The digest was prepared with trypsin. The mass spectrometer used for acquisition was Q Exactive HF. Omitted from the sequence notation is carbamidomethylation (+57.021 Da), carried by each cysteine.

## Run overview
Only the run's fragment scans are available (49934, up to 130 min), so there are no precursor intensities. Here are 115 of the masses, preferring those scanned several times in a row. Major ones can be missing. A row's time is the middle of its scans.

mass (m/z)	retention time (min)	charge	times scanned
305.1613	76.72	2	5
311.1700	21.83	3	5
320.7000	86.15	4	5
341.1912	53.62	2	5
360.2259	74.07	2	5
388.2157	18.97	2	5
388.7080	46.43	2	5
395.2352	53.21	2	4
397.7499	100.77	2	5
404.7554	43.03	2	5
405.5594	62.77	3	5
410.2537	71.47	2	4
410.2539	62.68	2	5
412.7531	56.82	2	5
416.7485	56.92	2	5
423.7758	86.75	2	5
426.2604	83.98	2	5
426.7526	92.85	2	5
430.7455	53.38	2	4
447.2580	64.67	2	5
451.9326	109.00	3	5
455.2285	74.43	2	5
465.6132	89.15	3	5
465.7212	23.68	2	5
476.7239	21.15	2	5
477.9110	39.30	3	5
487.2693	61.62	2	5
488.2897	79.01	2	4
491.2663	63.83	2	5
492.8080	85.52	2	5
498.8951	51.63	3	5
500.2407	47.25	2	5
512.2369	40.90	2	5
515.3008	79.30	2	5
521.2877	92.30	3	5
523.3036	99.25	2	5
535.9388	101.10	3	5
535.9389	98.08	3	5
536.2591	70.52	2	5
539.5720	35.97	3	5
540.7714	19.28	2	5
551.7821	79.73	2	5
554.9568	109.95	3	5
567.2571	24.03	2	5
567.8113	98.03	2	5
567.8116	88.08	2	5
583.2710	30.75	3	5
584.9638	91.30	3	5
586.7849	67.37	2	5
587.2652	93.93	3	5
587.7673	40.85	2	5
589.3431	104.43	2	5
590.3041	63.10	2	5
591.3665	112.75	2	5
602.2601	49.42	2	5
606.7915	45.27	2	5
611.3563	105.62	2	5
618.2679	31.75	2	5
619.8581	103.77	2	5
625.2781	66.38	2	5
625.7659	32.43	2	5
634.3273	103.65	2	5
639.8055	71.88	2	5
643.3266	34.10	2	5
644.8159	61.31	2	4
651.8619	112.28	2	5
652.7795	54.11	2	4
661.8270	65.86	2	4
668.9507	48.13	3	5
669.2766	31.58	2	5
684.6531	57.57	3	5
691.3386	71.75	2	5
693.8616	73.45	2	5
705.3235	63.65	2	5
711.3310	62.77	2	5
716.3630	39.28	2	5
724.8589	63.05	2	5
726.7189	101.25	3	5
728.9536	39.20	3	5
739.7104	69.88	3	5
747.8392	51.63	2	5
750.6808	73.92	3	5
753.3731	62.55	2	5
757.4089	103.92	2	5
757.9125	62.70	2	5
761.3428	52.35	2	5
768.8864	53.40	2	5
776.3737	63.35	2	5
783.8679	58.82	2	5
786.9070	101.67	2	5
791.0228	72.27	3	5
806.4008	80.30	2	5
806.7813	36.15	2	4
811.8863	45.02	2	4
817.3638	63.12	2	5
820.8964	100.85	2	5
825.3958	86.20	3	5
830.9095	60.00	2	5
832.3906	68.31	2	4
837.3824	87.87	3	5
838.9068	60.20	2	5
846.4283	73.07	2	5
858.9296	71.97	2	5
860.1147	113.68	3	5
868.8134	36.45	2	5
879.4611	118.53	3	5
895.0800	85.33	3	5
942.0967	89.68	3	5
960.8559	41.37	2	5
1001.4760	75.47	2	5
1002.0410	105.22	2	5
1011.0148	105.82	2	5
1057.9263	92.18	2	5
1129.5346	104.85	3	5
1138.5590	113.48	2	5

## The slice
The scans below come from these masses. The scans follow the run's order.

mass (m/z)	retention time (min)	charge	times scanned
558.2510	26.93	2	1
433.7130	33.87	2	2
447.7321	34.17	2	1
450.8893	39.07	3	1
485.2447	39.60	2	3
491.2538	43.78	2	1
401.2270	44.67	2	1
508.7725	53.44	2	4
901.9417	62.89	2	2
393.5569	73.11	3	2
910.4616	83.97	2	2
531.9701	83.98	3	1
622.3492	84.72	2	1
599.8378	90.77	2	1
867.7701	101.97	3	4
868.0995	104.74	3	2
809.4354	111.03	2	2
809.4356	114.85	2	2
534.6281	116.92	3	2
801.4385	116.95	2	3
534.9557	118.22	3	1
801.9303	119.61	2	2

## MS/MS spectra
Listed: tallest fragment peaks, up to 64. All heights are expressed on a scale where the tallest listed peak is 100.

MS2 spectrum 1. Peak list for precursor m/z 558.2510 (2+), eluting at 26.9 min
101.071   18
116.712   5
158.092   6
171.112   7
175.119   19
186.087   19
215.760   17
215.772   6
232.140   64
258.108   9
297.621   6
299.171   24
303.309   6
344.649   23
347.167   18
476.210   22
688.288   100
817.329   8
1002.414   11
First choice: LGQEPDEDGR (0.99)
Interpreted peaks: 175.119 is y1; 232.140 is y2; 347.167 is y3; 476.210 is y4; 688.288 is y6; 344.649 is y6²⁺; 817.329 is y7; 1002.414 is y9; 171.112 is b2; 299.171 is b3; 158.092 is y1-NH3; 186.087 is int(GQ); 258.108 is int(QE); 101.071 is immonium Q

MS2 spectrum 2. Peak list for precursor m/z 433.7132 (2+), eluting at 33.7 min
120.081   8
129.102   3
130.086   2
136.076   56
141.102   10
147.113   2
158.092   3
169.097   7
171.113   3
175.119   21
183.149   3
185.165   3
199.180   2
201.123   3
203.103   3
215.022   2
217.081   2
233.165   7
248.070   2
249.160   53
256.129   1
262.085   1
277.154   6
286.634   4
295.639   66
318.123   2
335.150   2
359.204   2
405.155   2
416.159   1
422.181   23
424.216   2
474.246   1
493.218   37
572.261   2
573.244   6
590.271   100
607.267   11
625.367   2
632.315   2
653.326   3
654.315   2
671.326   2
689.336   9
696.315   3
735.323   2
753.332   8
First choice: YLPASCR (0.90)
Interpreted peaks: 175.119 is y1; 335.150 is y2; 422.181 is y3; 493.218 is y4; 590.271 is y5; 295.639 is y5²⁺; 277.154 is b2; 158.092 is y1-NH3; 318.123 is y2-NH3; 405.155 is y3-NH3; 572.261 is y5-H2O; 573.244 is y5-NH3; 286.634 is y5-H2O²⁺; 249.160 is a2; 141.102 is int(PA-CO); 169.097 is int(PA); 248.070 is int(SC); 256.129 is int(PAS); 416.159 is int(PASC); 136.076 is immonium Y

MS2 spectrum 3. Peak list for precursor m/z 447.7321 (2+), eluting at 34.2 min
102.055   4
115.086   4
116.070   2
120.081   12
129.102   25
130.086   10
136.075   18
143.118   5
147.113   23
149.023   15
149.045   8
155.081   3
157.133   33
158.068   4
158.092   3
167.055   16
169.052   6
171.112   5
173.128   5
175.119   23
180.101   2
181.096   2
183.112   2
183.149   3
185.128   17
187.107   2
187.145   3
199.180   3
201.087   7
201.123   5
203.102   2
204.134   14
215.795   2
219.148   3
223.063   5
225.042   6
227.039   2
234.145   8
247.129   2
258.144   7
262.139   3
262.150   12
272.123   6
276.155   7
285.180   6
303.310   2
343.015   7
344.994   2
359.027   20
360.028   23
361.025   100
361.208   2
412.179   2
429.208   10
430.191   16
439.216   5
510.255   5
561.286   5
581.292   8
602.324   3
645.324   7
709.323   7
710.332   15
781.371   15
First choice: LAEAAYEK (0.99)
Interpreted peaks: 147.113 is y1; 276.155 is y2; 439.216 is y3; 510.255 is y4; 581.292 is y5; 710.332 is y6; 781.371 is y7; 185.128 is b2; 129.102 is y1-H2O; 130.086 is y1-NH3; 258.144 is y2-H2O; 157.133 is a2; 272.123 is int(AEA); 102.055 is immonium E; 136.075 is immonium Y

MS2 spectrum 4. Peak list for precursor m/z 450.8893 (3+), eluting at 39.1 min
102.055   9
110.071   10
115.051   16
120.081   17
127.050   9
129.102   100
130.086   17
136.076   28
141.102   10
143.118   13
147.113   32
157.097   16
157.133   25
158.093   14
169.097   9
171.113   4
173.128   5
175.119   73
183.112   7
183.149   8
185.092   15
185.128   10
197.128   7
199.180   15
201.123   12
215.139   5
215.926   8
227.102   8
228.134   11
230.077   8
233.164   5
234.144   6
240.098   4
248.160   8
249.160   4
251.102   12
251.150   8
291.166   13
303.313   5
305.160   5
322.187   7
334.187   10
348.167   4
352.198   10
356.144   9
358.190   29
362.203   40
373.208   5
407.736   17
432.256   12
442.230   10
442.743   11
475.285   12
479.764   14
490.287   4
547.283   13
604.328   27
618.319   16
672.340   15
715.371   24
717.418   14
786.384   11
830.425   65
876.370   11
First choice: GGDYKPEEIAGSK (0.99)
Interpreted peaks: 147.113 is y1; 234.144 is y2; 291.166 is y3; 362.203 is y4; 475.285 is y5; 604.328 is y6; 830.425 is y8; 479.764 is y9²⁺; 115.051 is b2; 230.077 is b3; 876.370 is b8; 129.102 is y1-H2O; 130.086 is y1-NH3; 356.144 is int(PEE); 102.055 is immonium E; 136.076 is immonium Y

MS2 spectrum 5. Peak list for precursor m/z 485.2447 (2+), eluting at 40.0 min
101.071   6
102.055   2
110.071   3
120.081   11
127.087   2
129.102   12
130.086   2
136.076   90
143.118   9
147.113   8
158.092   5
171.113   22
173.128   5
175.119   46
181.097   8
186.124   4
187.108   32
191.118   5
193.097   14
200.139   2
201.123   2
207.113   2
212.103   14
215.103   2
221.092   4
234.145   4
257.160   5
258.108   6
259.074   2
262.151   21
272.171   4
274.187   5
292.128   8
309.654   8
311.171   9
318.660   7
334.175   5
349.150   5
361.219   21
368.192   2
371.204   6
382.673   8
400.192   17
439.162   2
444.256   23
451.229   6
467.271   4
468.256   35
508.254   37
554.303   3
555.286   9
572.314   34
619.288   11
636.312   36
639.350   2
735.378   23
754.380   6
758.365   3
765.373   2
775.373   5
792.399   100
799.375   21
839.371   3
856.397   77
First choice: IGYQM[Oxidation]VSR (0.99)
Interpreted peaks: 175.119 is y1; 262.151 is y2; 361.219 is y3; 508.254 is y4; 636.312 is y5; 318.660 is y5²⁺; 799.375 is y6; 400.192 is y6²⁺; 856.397 is y7; 171.113 is b2; 334.175 is b3; 158.092 is y1-NH3; 444.256 is y4-CH4SO; 572.314 is y5-CH4SO; 619.288 is y5-NH3; 309.654 is y5-H2O²⁺; 735.378 is y6-CH4SO; 368.192 is y6-CH4SO²⁺; 792.399 is y7-CH4SO; 839.371 is y7-NH3; 143.118 is a2; 187.108 is int(VS); 193.097 is int(GY-CO); 221.092 is int(GY); 292.128 is int(YQ); 349.150 is int(GYQ); 439.162 is int(YQM[Oxidation]); 101.071 is immonium Q; 136.076 is immonium Y

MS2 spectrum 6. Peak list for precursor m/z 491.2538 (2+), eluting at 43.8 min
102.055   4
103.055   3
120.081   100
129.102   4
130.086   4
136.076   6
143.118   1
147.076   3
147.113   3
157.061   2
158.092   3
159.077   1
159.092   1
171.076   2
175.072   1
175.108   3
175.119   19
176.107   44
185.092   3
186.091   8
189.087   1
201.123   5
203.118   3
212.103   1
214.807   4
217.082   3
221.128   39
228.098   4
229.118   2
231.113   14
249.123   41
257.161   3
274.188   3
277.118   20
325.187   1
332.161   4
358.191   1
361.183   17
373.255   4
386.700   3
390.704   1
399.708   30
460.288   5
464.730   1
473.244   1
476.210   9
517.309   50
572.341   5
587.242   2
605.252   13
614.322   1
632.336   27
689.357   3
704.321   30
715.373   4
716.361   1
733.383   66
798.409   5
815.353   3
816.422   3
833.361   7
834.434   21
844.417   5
First choice: FTTDGSVVR (0.99)
Interpreted peaks: 175.119 is y1; 274.188 is y2; 373.255 is y3; 460.288 is y4; 517.309 is y5; 632.336 is y6; 733.383 is y7; 834.434 is y8; 249.123 is b2; 158.092 is y1-NH3; 257.161 is y2-NH3; 614.322 is y6-H2O; 715.373 is y7-H2O; 716.361 is y7-NH3; 358.191 is y7-H2O²⁺; 816.422 is y8-H2O; 231.113 is b2-H2O; 332.161 is b3-H2O; 221.128 is a2; 189.087 is int(TD-CO); 217.082 is int(TD); 120.081 is immonium F

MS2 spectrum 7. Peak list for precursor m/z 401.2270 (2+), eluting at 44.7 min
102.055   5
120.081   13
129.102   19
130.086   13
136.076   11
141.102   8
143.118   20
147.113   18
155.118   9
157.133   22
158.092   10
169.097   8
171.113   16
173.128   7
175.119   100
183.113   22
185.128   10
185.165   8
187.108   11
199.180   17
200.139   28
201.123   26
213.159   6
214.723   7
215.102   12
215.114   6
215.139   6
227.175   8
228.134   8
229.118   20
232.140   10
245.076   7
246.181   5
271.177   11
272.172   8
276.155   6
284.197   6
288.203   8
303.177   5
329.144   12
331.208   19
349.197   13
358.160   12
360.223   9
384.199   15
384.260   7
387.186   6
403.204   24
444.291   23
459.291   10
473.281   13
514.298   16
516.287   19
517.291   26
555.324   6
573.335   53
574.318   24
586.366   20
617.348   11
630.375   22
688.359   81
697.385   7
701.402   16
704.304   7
First choice: IDELVGR (0.99)
Interpreted peaks: 175.119 is y1; 232.140 is y2; 331.208 is y3; 444.291 is y4; 573.335 is y5; 688.359 is y6; 229.118 is b2; 358.160 is b3; 158.092 is y1-NH3; 215.114 is y2-NH3; 555.324 is y5-H2O; 201.123 is a2; 102.055 is immonium E

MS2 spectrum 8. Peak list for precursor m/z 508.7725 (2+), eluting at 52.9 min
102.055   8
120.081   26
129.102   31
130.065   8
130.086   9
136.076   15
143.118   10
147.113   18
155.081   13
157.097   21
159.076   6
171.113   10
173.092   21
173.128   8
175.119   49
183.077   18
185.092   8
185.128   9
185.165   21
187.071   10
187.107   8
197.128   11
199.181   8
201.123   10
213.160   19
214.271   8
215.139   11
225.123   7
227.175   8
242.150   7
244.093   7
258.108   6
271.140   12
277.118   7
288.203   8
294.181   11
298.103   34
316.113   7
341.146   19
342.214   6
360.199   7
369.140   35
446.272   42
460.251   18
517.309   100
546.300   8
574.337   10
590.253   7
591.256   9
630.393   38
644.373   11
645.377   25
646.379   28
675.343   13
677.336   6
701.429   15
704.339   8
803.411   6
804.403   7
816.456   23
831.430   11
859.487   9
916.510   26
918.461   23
First choice: EADALAGTIR (0.99)
Interpreted peaks: 175.119 is y1; 288.203 is y2; 446.272 is y4; 517.309 is y5; 630.393 is y6; 701.429 is y7; 816.456 is y8; 316.113 is b3; 342.214 is y7-H2O²⁺; 183.077 is b2-H2O; 298.103 is b3-H2O; 369.140 is b4-H2O; 102.055 is a1; 173.092 is a2; 242.150 is int(LAG); 258.108 is int(ADA)

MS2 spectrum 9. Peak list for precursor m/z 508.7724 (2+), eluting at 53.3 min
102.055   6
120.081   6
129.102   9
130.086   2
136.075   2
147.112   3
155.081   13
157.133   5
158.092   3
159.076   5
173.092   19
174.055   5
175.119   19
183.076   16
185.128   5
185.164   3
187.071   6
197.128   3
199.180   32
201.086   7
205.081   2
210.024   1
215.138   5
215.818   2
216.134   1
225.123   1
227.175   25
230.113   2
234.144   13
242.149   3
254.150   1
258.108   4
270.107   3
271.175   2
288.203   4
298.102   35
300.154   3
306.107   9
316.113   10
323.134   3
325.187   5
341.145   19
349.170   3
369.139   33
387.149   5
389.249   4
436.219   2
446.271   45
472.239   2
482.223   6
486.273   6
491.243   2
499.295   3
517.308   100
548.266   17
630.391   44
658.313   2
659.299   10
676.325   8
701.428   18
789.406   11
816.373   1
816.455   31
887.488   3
The same precursor as scan 8 and at about the same time. Recurring here: that scan's b3, y1, y2, y4, y5, y6, y7 and y8.
First choice: EADALAGTIR (0.99)
Interpreted peaks: 175.119 is y1; 288.203 is y2; 389.249 is y3; 446.271 is y4; 517.308 is y5; 630.391 is y6; 701.428 is y7; 816.455 is y8; 887.488 is y9; 201.086 is b2; 316.113 is b3; 387.149 is b4; 158.092 is y1-NH3; 271.175 is y2-NH3; 499.295 is y5-H2O; 183.076 is b2-H2O; 298.102 is b3-H2O; 369.139 is b4-H2O; 482.223 is b5-H2O; 102.055 is a1; 173.092 is a2; 157.133 is int(AL-CO); 159.076 is int(GT); 185.128 is int(AL); 187.071 is int(AD); 197.128 is int(TI-H2O); 215.138 is int(TI); 230.113 is int(AGT); 242.149 is int(LAG); 258.108 is int(ADA); 300.154 is int(DAL)

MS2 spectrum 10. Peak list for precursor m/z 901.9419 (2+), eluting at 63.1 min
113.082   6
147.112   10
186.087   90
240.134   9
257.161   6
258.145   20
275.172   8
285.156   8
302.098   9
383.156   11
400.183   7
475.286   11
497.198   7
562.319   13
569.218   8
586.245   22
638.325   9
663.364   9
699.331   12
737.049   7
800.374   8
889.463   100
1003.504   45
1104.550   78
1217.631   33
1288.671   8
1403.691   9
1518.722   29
First choice: ANVDDALTNPETSSIQK (0.99)
Interpreted peaks: 147.112 is y1; 275.172 is y2; 475.286 is y4; 562.319 is y5; 663.364 is y6; 889.463 is y8; 1003.504 is y9; 1104.550 is y10; 1217.631 is y11; 1288.671 is y12; 1403.691 is y13; 1518.722 is y14; 186.087 is b2; 285.156 is b3; 400.183 is b4; 586.245 is b6; 699.331 is b7; 800.374 is b8; 258.145 is y2-NH3; 383.156 is b4-NH3; 497.198 is b5-H2O; 569.218 is b6-NH3; 257.161 is a3; 302.098 is int(DDA)

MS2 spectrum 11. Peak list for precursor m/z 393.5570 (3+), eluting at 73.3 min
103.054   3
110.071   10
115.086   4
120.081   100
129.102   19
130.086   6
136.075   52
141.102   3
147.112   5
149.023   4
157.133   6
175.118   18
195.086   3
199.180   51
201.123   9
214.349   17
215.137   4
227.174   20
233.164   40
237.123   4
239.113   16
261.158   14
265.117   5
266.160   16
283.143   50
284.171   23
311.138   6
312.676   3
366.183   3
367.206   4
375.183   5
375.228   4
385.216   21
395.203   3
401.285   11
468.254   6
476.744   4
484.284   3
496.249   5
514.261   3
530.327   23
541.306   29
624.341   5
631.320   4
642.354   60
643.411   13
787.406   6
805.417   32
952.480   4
First choice: ILFYTGVTHK (0.99)
Interpreted peaks: 147.112 is y1; 284.171 is y2; 385.216 is y3; 484.284 is y4; 541.306 is y5; 642.354 is y6; 805.417 is y7; 952.480 is y8; 476.744 is y8²⁺; 227.174 is b2; 129.102 is y1-H2O; 130.086 is y1-NH3; 266.160 is y2-H2O; 367.206 is y3-H2O; 624.341 is y6-H2O; 312.676 is y6-H2O²⁺; 787.406 is y7-H2O; 199.180 is a2; 201.123 is int(VT); 233.164 is int(LF-CO); 237.123 is int(YT-CO); 239.113 is int(TH); 261.158 is int(LF); 265.117 is int(YT); 283.143 is int(FY-CO); 311.138 is int(FY); 395.203 is int(GVTH); 110.071 is immonium H; 120.081 is immonium F; 136.075 is immonium Y

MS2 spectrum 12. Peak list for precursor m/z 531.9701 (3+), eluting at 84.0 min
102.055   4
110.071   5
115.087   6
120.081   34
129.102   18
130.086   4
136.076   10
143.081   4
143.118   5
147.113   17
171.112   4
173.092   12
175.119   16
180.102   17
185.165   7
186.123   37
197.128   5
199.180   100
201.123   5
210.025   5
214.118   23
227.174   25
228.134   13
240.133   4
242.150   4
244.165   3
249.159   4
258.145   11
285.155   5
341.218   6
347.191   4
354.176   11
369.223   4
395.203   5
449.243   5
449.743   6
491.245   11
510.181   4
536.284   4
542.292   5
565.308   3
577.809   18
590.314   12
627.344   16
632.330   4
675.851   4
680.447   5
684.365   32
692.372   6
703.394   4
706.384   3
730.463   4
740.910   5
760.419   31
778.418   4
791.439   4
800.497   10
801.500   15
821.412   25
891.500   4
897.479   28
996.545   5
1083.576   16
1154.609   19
First choice: IINVASVHGLVGSAEK (0.99)
Interpreted peaks: 147.113 is y1; 347.191 is y3; 491.245 is y5; 590.314 is y6; 703.394 is y7; 760.419 is y8; 897.479 is y9; 449.243 is y9²⁺; 996.545 is y10; 1083.576 is y11; 542.292 is y11²⁺; 1154.609 is y12; 577.809 is y12²⁺; 627.344 is y13²⁺; 684.365 is y14²⁺; 740.910 is y15²⁺; 227.174 is b2; 341.218 is b3; 891.500 is b9; 129.102 is y1-H2O; 130.086 is y1-NH3; 258.145 is y2-H2O; 675.851 is y14-NH3²⁺; 199.180 is a2; 143.118 is int(VA-CO); 171.112 is int(VA); 186.123 is int(NV-CO); 214.118 is int(NV); 228.134 is int(IN); 285.155 is int(NVA); 395.203 is int(ASVH); 102.055 is immonium E; 110.071 is immonium H

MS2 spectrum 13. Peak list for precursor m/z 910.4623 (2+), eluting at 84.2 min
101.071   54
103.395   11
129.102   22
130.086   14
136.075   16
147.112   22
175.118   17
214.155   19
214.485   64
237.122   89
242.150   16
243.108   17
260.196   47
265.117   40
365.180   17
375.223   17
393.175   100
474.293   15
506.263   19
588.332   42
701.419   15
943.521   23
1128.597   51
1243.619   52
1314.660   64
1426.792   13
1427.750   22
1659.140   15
First choice: TYQLADGQNQLNVDLK (0.99)
Interpreted peaks: 147.112 is y1; 260.196 is y2; 375.223 is y3; 474.293 is y4; 588.332 is y5; 701.419 is y6; 943.521 is y8; 1128.597 is y10; 1243.619 is y11; 1314.660 is y12; 1427.750 is y13; 265.117 is b2; 393.175 is b3; 506.263 is b4; 129.102 is y1-H2O; 130.086 is y1-NH3; 237.122 is a2; 365.180 is a3; 214.155 is int(QL-CO); 242.150 is int(QL); 243.108 is int(QN); 101.071 is immonium Q; 136.075 is immonium Y

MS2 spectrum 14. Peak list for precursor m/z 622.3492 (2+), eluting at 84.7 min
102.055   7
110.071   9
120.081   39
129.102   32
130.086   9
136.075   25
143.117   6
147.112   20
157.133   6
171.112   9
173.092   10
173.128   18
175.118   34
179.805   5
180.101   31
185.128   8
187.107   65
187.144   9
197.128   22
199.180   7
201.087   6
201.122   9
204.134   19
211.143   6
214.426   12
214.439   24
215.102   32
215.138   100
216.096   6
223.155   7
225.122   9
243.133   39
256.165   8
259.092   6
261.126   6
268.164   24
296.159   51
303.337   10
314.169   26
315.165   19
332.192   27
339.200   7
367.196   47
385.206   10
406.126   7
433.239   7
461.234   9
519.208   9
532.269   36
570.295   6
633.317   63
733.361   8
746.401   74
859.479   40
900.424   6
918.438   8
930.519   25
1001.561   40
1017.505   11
First choice: ELAALLTAEQGK (0.99)
Interpreted peaks: 147.112 is y1; 204.134 is y2; 332.192 is y3; 461.234 is y4; 532.269 is y5; 633.317 is y6; 746.401 is y7; 859.479 is y8; 930.519 is y9; 1001.561 is y10; 243.133 is b2; 314.169 is b3; 385.206 is b4; 129.102 is y1-H2O; 130.086 is y1-NH3; 187.107 is y2-NH3; 315.165 is y3-NH3; 225.122 is b2-H2O; 296.159 is b3-H2O; 367.196 is b4-H2O; 102.055 is a1; 215.138 is a2; 157.133 is int(LA-CO); 173.092 is int(TA); 185.128 is int(LA); 201.087 is int(AE); 256.165 is int(LAA)

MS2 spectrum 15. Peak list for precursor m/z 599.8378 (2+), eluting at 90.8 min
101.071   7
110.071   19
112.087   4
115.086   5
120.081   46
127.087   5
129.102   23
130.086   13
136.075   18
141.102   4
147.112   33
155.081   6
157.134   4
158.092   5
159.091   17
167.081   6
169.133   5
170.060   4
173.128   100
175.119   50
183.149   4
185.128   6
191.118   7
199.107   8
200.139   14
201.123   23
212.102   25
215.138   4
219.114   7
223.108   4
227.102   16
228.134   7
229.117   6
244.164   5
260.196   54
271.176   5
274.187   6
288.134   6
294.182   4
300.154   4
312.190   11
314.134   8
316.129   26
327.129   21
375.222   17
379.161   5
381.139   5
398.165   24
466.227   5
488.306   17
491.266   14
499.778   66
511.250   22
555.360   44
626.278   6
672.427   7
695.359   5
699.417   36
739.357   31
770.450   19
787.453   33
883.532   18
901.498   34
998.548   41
First choice: SLPNDALIDIK (0.99)
Interpreted peaks: 147.112 is y1; 260.196 is y2; 375.222 is y3; 488.306 is y4; 672.427 is y6; 787.453 is y7; 901.498 is y8; 998.548 is y9; 499.778 is y9²⁺; 201.123 is b2; 129.102 is y1-H2O; 130.086 is y1-NH3; 491.266 is y9-NH3²⁺; 173.128 is a2; 157.134 is int(AL-CO); 185.128 is int(AL); 212.102 is int(PN); 229.117 is int(ID); 300.154 is int(DAL); 327.129 is int(PND); 398.165 is int(PNDA); 511.250 is int(PNDAL)

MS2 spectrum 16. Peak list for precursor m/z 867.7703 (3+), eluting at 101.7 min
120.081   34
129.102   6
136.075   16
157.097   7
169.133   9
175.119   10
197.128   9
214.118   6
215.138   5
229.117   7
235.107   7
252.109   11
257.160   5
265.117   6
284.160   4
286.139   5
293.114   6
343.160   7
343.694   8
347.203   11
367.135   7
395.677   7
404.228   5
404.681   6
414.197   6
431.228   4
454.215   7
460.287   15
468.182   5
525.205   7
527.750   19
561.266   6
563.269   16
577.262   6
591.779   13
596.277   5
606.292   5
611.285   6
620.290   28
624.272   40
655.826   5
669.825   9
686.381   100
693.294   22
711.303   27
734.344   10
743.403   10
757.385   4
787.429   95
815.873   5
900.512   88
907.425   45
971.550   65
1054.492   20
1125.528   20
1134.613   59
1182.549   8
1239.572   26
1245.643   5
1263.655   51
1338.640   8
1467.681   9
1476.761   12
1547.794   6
First choice: NHDTGVSPVFAGGVEYAITPEIATR (0.99)
Interpreted peaks: 175.119 is y1; 347.203 is y3; 460.287 is y4; 686.381 is y6; 343.694 is y6²⁺; 787.429 is y7; 900.512 is y8; 971.550 is y9; 1134.613 is y10; 1263.655 is y11; 1476.761 is y14; 1547.794 is y15; 252.109 is b2; 367.135 is b3; 468.182 is b4; 525.205 is b5; 624.272 is b6; 711.303 is b7; 404.681 is b8²⁺; 907.425 is b9; 454.215 is b9²⁺; 1054.492 is b10; 527.750 is b10²⁺; 1125.528 is b11; 563.269 is b11²⁺; 1182.549 is b12; 591.779 is b12²⁺; 1239.572 is b13; 620.290 is b13²⁺; 1338.640 is b14; 669.825 is b14²⁺; 1467.681 is b15; 734.344 is b15²⁺; 815.873 is b16²⁺; 1245.643 is y11-H2O; 693.294 is b7-H2O; 395.677 is b8-H2O²⁺; 611.285 is b13-H2O²⁺; 596.277 is a6; 129.102 is int(GV-CO); 157.097 is int(GV); 169.133 is int(PV-CO); 197.128 is int(PV); 214.118 is int(GGV); 215.138 is int(IT); 229.117 is int(VE); 235.107 is int(YA); 265.117 is int(EY-CO); 284.160 is int(VSP); 286.139 is int(GVE); 293.114 is int(EY); 343.160 is int(GGVE); 431.228 is int(SPVF); 120.081 is immonium F; 136.075 is immonium Y

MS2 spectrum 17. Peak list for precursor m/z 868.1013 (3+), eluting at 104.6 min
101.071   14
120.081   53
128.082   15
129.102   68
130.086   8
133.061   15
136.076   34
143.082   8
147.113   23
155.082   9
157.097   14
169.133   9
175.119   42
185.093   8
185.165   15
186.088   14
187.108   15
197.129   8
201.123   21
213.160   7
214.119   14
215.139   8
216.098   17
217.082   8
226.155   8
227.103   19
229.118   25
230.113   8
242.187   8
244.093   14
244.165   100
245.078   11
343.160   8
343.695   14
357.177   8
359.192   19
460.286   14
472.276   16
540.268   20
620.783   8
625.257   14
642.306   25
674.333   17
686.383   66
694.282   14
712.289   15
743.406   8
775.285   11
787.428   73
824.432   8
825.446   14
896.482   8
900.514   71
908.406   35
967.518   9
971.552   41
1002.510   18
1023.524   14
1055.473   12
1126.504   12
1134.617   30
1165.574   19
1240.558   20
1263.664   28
Compared with scan 16, the neutral mass is about 0.99 Da heavier. Recurring here: that scan's y4, y6, y6²⁺, y7, y8, y9, y10 and y11. Shifted by that mass: that scan's b6 to 625.257, b7 to 712.289, b9 to 908.406, b10 to 1055.473, b13 to 1240.558.
First choice: N[Deamidated]HDTGVSPVFAGGVEYAITPEIATR (0.95)
Interpreted peaks: 175.119 is y1; 460.286 is y4; 686.383 is y6; 343.695 is y6²⁺; 787.428 is y7; 900.514 is y8; 971.552 is y9; 1134.617 is y10; 1263.664 is y11; 625.257 is b6; 712.289 is b7; 908.406 is b9; 1055.473 is b10; 1240.558 is b13; 620.783 is b13²⁺; 694.282 is b7-H2O; 129.102 is int(GV-CO); 157.097 is int(GV); 169.133 is int(PV-CO); 185.093 is int(SP); 186.088 is int(AGG); 187.108 is int(VS); 197.129 is int(PV); 201.123 is int(VE-CO); 214.119 is int(GGV); 215.139 is int(IT); 217.082 is int(DT); 227.103 is int(PE); 229.118 is int(VE); 343.160 is int(GGVE); 120.081 is immonium F; 136.076 is immonium Y

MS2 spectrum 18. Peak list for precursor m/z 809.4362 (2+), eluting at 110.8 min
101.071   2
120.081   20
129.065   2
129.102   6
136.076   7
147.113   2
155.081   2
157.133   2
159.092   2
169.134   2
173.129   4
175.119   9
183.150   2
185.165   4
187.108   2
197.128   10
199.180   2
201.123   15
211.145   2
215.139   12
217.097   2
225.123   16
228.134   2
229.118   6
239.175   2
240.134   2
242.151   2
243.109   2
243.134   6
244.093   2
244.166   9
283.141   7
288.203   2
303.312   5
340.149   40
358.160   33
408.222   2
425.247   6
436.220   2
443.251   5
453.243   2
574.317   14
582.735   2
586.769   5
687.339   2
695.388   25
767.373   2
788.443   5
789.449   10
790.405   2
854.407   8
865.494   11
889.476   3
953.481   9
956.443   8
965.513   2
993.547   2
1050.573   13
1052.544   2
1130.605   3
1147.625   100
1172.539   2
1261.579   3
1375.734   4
First choice: EIDIPGQGLP[Oxidation]FFLR (0.70); another sequence or form (0.30)
Interpreted peaks: 175.119 is y1; 288.203 is y2; 695.388 is y5; 865.494 is y7; 993.547 is y8; 1050.573 is y9; 1147.625 is y10; 574.317 is y10²⁺; 1375.734 is y12; 243.134 is b2; 358.160 is b3; 1130.605 is y10-NH3; 225.123 is b2-H2O; 340.149 is b3-H2O; 215.139 is a2; 155.081 is int(PG); 183.150 is int(IP-CO); 201.123 is int(ID-CO); 211.145 is int(IP); 229.118 is int(ID); 243.109 is int(GQG); 283.141 is int(PGQ); 453.243 is int(PGQGL); 101.071 is immonium Q; 120.081 is immonium F

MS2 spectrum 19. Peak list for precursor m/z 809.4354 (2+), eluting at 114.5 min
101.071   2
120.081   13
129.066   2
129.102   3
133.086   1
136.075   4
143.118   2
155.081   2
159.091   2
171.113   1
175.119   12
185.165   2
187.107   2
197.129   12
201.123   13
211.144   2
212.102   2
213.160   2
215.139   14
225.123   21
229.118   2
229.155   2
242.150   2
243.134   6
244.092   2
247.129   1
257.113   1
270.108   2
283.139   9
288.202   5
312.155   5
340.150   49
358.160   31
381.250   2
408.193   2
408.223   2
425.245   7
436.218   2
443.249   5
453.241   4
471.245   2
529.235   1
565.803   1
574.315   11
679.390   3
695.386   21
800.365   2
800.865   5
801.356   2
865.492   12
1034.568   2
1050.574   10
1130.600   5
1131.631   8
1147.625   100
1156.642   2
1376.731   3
First choice: EIDIPGQGLP[Oxidation]FFLR (0.70); another sequence or form (0.30)
Interpreted peaks: 175.119 is y1; 288.202 is y2; 695.386 is y5; 865.492 is y7; 1050.574 is y9; 1147.625 is y10; 574.315 is y10²⁺; 243.134 is b2; 358.160 is b3; 471.245 is b4; 1130.600 is y10-NH3; 565.803 is y10-NH3²⁺; 225.123 is b2-H2O; 340.150 is b3-H2O; 215.139 is a2; 443.249 is a4; 143.118 is int(GL-CO); 155.081 is int(PG); 171.113 is int(GL); 201.123 is int(ID-CO); 211.144 is int(IP); 229.118 is int(ID); 283.139 is int(PGQ); 408.193 is int(P[Oxidation]FF); 101.071 is immonium Q; 120.081 is immonium F

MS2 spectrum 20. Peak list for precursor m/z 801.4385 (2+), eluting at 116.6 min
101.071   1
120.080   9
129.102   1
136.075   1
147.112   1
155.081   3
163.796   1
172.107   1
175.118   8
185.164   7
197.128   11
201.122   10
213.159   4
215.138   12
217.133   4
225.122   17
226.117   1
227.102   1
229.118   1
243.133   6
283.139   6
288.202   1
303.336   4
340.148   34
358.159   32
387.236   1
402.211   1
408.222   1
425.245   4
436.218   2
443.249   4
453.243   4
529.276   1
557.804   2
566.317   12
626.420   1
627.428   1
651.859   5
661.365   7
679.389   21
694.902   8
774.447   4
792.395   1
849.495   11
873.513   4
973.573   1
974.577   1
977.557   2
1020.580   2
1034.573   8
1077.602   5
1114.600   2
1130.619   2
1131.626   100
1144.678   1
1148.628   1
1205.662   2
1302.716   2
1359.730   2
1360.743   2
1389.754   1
First choice: EIDIPGQGLPFFLR (0.99)
Interpreted peaks: 175.118 is y1; 288.202 is y2; 679.389 is y5; 849.495 is y7; 977.557 is y8; 1034.573 is y9; 1131.626 is y10; 566.317 is y10²⁺; 1359.730 is y12; 243.133 is b2; 358.159 is b3; 1114.600 is y10-NH3; 557.804 is y10-NH3²⁺; 225.122 is b2-H2O; 340.148 is b3-H2O; 215.138 is a2; 155.081 is int(PG); 201.122 is int(ID-CO); 229.118 is int(ID); 283.139 is int(PGQ); 453.243 is int(PGQGL); 101.071 is immonium Q; 120.080 is immonium F; 1360.743 is y12 13C

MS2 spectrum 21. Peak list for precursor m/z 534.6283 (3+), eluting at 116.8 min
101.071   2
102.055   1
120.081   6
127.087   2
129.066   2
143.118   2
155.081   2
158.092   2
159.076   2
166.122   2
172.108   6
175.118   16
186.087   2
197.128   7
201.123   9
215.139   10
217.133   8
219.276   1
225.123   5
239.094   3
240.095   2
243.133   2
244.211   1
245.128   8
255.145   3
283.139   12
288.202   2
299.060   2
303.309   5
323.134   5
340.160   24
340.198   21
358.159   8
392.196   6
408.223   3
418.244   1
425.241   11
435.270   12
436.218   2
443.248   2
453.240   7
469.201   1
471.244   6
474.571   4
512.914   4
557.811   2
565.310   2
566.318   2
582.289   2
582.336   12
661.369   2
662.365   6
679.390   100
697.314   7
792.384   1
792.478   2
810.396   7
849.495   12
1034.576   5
The same neutral mass as scan 20, in a different charge state and at about the same time. Shared peaks include that scan's b2, b3, y1, y2, y5, y7, y9 and y10²⁺.
First choice: EIDIPGQGLPFFLR (0.99)
Interpreted peaks: 175.118 is y1; 288.202 is y2; 435.270 is y3; 582.336 is y4; 679.390 is y5; 340.198 is y5²⁺; 792.478 is y6; 849.495 is y7; 1034.576 is y9; 566.318 is y10²⁺; 243.133 is b2; 358.159 is b3; 471.244 is b4; 810.396 is b8; 158.092 is y1-NH3; 418.244 is y3-NH3; 565.310 is y4-NH3; 662.365 is y5-NH3; 225.123 is b2-H2O; 792.384 is b8-H2O; 102.055 is a1; 215.139 is a2; 443.248 is a4; 127.087 is int(PG-CO); 155.081 is int(PG); 186.087 is int(GQ); 217.133 is int(PF-CO); 245.128 is int(PF); 283.139 is int(PGQ); 340.160 is int(PGQG); 392.196 is int(PFF); 453.240 is int(PGQGL); 101.071 is immonium Q; 120.081 is immonium F

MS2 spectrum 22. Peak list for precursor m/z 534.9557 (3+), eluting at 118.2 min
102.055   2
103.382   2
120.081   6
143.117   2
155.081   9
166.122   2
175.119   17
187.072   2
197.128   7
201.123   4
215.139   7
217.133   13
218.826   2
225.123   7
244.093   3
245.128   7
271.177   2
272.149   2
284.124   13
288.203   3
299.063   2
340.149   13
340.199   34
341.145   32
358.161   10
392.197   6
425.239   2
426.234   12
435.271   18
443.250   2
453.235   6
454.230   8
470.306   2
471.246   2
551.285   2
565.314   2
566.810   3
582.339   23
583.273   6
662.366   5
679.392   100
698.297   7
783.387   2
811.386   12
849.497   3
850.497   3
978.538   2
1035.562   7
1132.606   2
Compared with scan 21, this peptide measures about 0.98 Da heavier. Recurring here: that scan's b4, y1, y2, y3, y4, y5, y5²⁺ and y7. Shifted by that mass, divided by the ion's charge: scan 21's b8 to 811.386, y9 to 1035.562, y10²⁺ to 566.810.
First choice: EIDIPGQ[Deamidated]GLPFFLR (0.98)
Interpreted peaks: 175.119 is y1; 288.203 is y2; 435.271 is y3; 582.339 is y4; 679.392 is y5; 340.199 is y5²⁺; 849.497 is y7; 978.538 is y8; 1035.562 is y9; 1132.606 is y10; 566.810 is y10²⁺; 358.161 is b3; 471.246 is b4; 811.386 is b8; 271.177 is y2-NH3; 565.314 is y4-NH3; 662.366 is y5-NH3; 225.123 is b2-H2O; 340.149 is b3-H2O; 453.235 is b4-H2O; 102.055 is a1; 215.139 is a2; 443.250 is a4; 783.387 is a8; 155.081 is int(PG); 187.072 is int(GQ[Deamidated]); 217.133 is int(PF-CO); 244.093 is int(GQ[Deamidated]G); 245.128 is int(PF); 284.124 is int(PGQ[Deamidated]); 341.145 is int(PGQ[Deamidated]G); 392.197 is int(PFF); 454.230 is int(PGQ[Deamidated]GL); 551.285 is int(PGQ[Deamidated]GLP); 120.081 is immonium F; 850.497 is y7 13C

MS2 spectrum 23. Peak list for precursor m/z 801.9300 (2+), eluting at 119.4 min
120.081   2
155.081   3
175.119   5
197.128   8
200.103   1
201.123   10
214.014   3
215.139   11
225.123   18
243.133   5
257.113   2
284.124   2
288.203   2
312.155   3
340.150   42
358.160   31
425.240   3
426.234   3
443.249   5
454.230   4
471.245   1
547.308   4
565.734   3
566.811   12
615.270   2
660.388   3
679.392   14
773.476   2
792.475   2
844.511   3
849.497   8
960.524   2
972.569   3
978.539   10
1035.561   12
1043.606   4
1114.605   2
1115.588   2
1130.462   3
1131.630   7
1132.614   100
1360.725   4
Same neutral mass as scan 22, in a different charge state. Recurring here: scan 22's y1, y2, y5, y7, y8, y9, y10 and y10²⁺.
First choice: EIDIPGQ[Deamidated]GLPFFLR (0.99)
Interpreted peaks: 175.119 is y1; 288.203 is y2; 679.392 is y5; 792.475 is y6; 849.497 is y7; 978.539 is y8; 1035.561 is y9; 1132.614 is y10; 566.811 is y10²⁺; 1360.725 is y12; 243.133 is b2; 358.160 is b3; 471.245 is b4; 1115.588 is y10-NH3; 225.123 is b2-H2O; 340.150 is b3-H2O; 215.139 is a2; 443.249 is a4; 155.081 is int(PG); 284.124 is int(PGQ[Deamidated]); 454.230 is int(PGQ[Deamidated]GL); 120.081 is immonium F

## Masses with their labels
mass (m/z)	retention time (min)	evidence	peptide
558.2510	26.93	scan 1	LGQEPDEDGR
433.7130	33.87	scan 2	YLPASCR
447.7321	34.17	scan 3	LAEAAYEK
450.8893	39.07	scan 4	GGDYKPEEIAGSK
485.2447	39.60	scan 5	IGYQM[Oxidation]VSR
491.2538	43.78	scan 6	FTTDGSVVR
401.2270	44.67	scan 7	IDELVGR
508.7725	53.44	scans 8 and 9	EADALAGTIR
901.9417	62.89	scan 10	ANVDDALTNPETSSIQK
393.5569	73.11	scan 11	ILFYTGVTHK
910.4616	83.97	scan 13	TYQLADGQNQLNVDLK
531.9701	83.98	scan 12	IINVASVHGLVGSAEK
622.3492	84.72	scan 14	ELAALLTAEQGK
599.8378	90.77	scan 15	SLPNDALIDIK
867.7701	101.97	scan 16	NHDTGVSPVFAGGVEYAITPEIATR
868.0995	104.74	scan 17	N[Deamidated]HDTGVSPVFAGGVEYAITPEIATR
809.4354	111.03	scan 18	EIDIPGQGLP[Oxidation]FFLR (uncertain)
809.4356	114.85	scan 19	EIDIPGQGLP[Oxidation]FFLR (uncertain)
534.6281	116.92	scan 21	EIDIPGQGLPFFLR
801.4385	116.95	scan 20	EIDIPGQGLPFFLR
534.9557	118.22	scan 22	EIDIPGQ[Deamidated]GLPFFLR
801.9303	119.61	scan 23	EIDIPGQ[Deamidated]GLPFFLR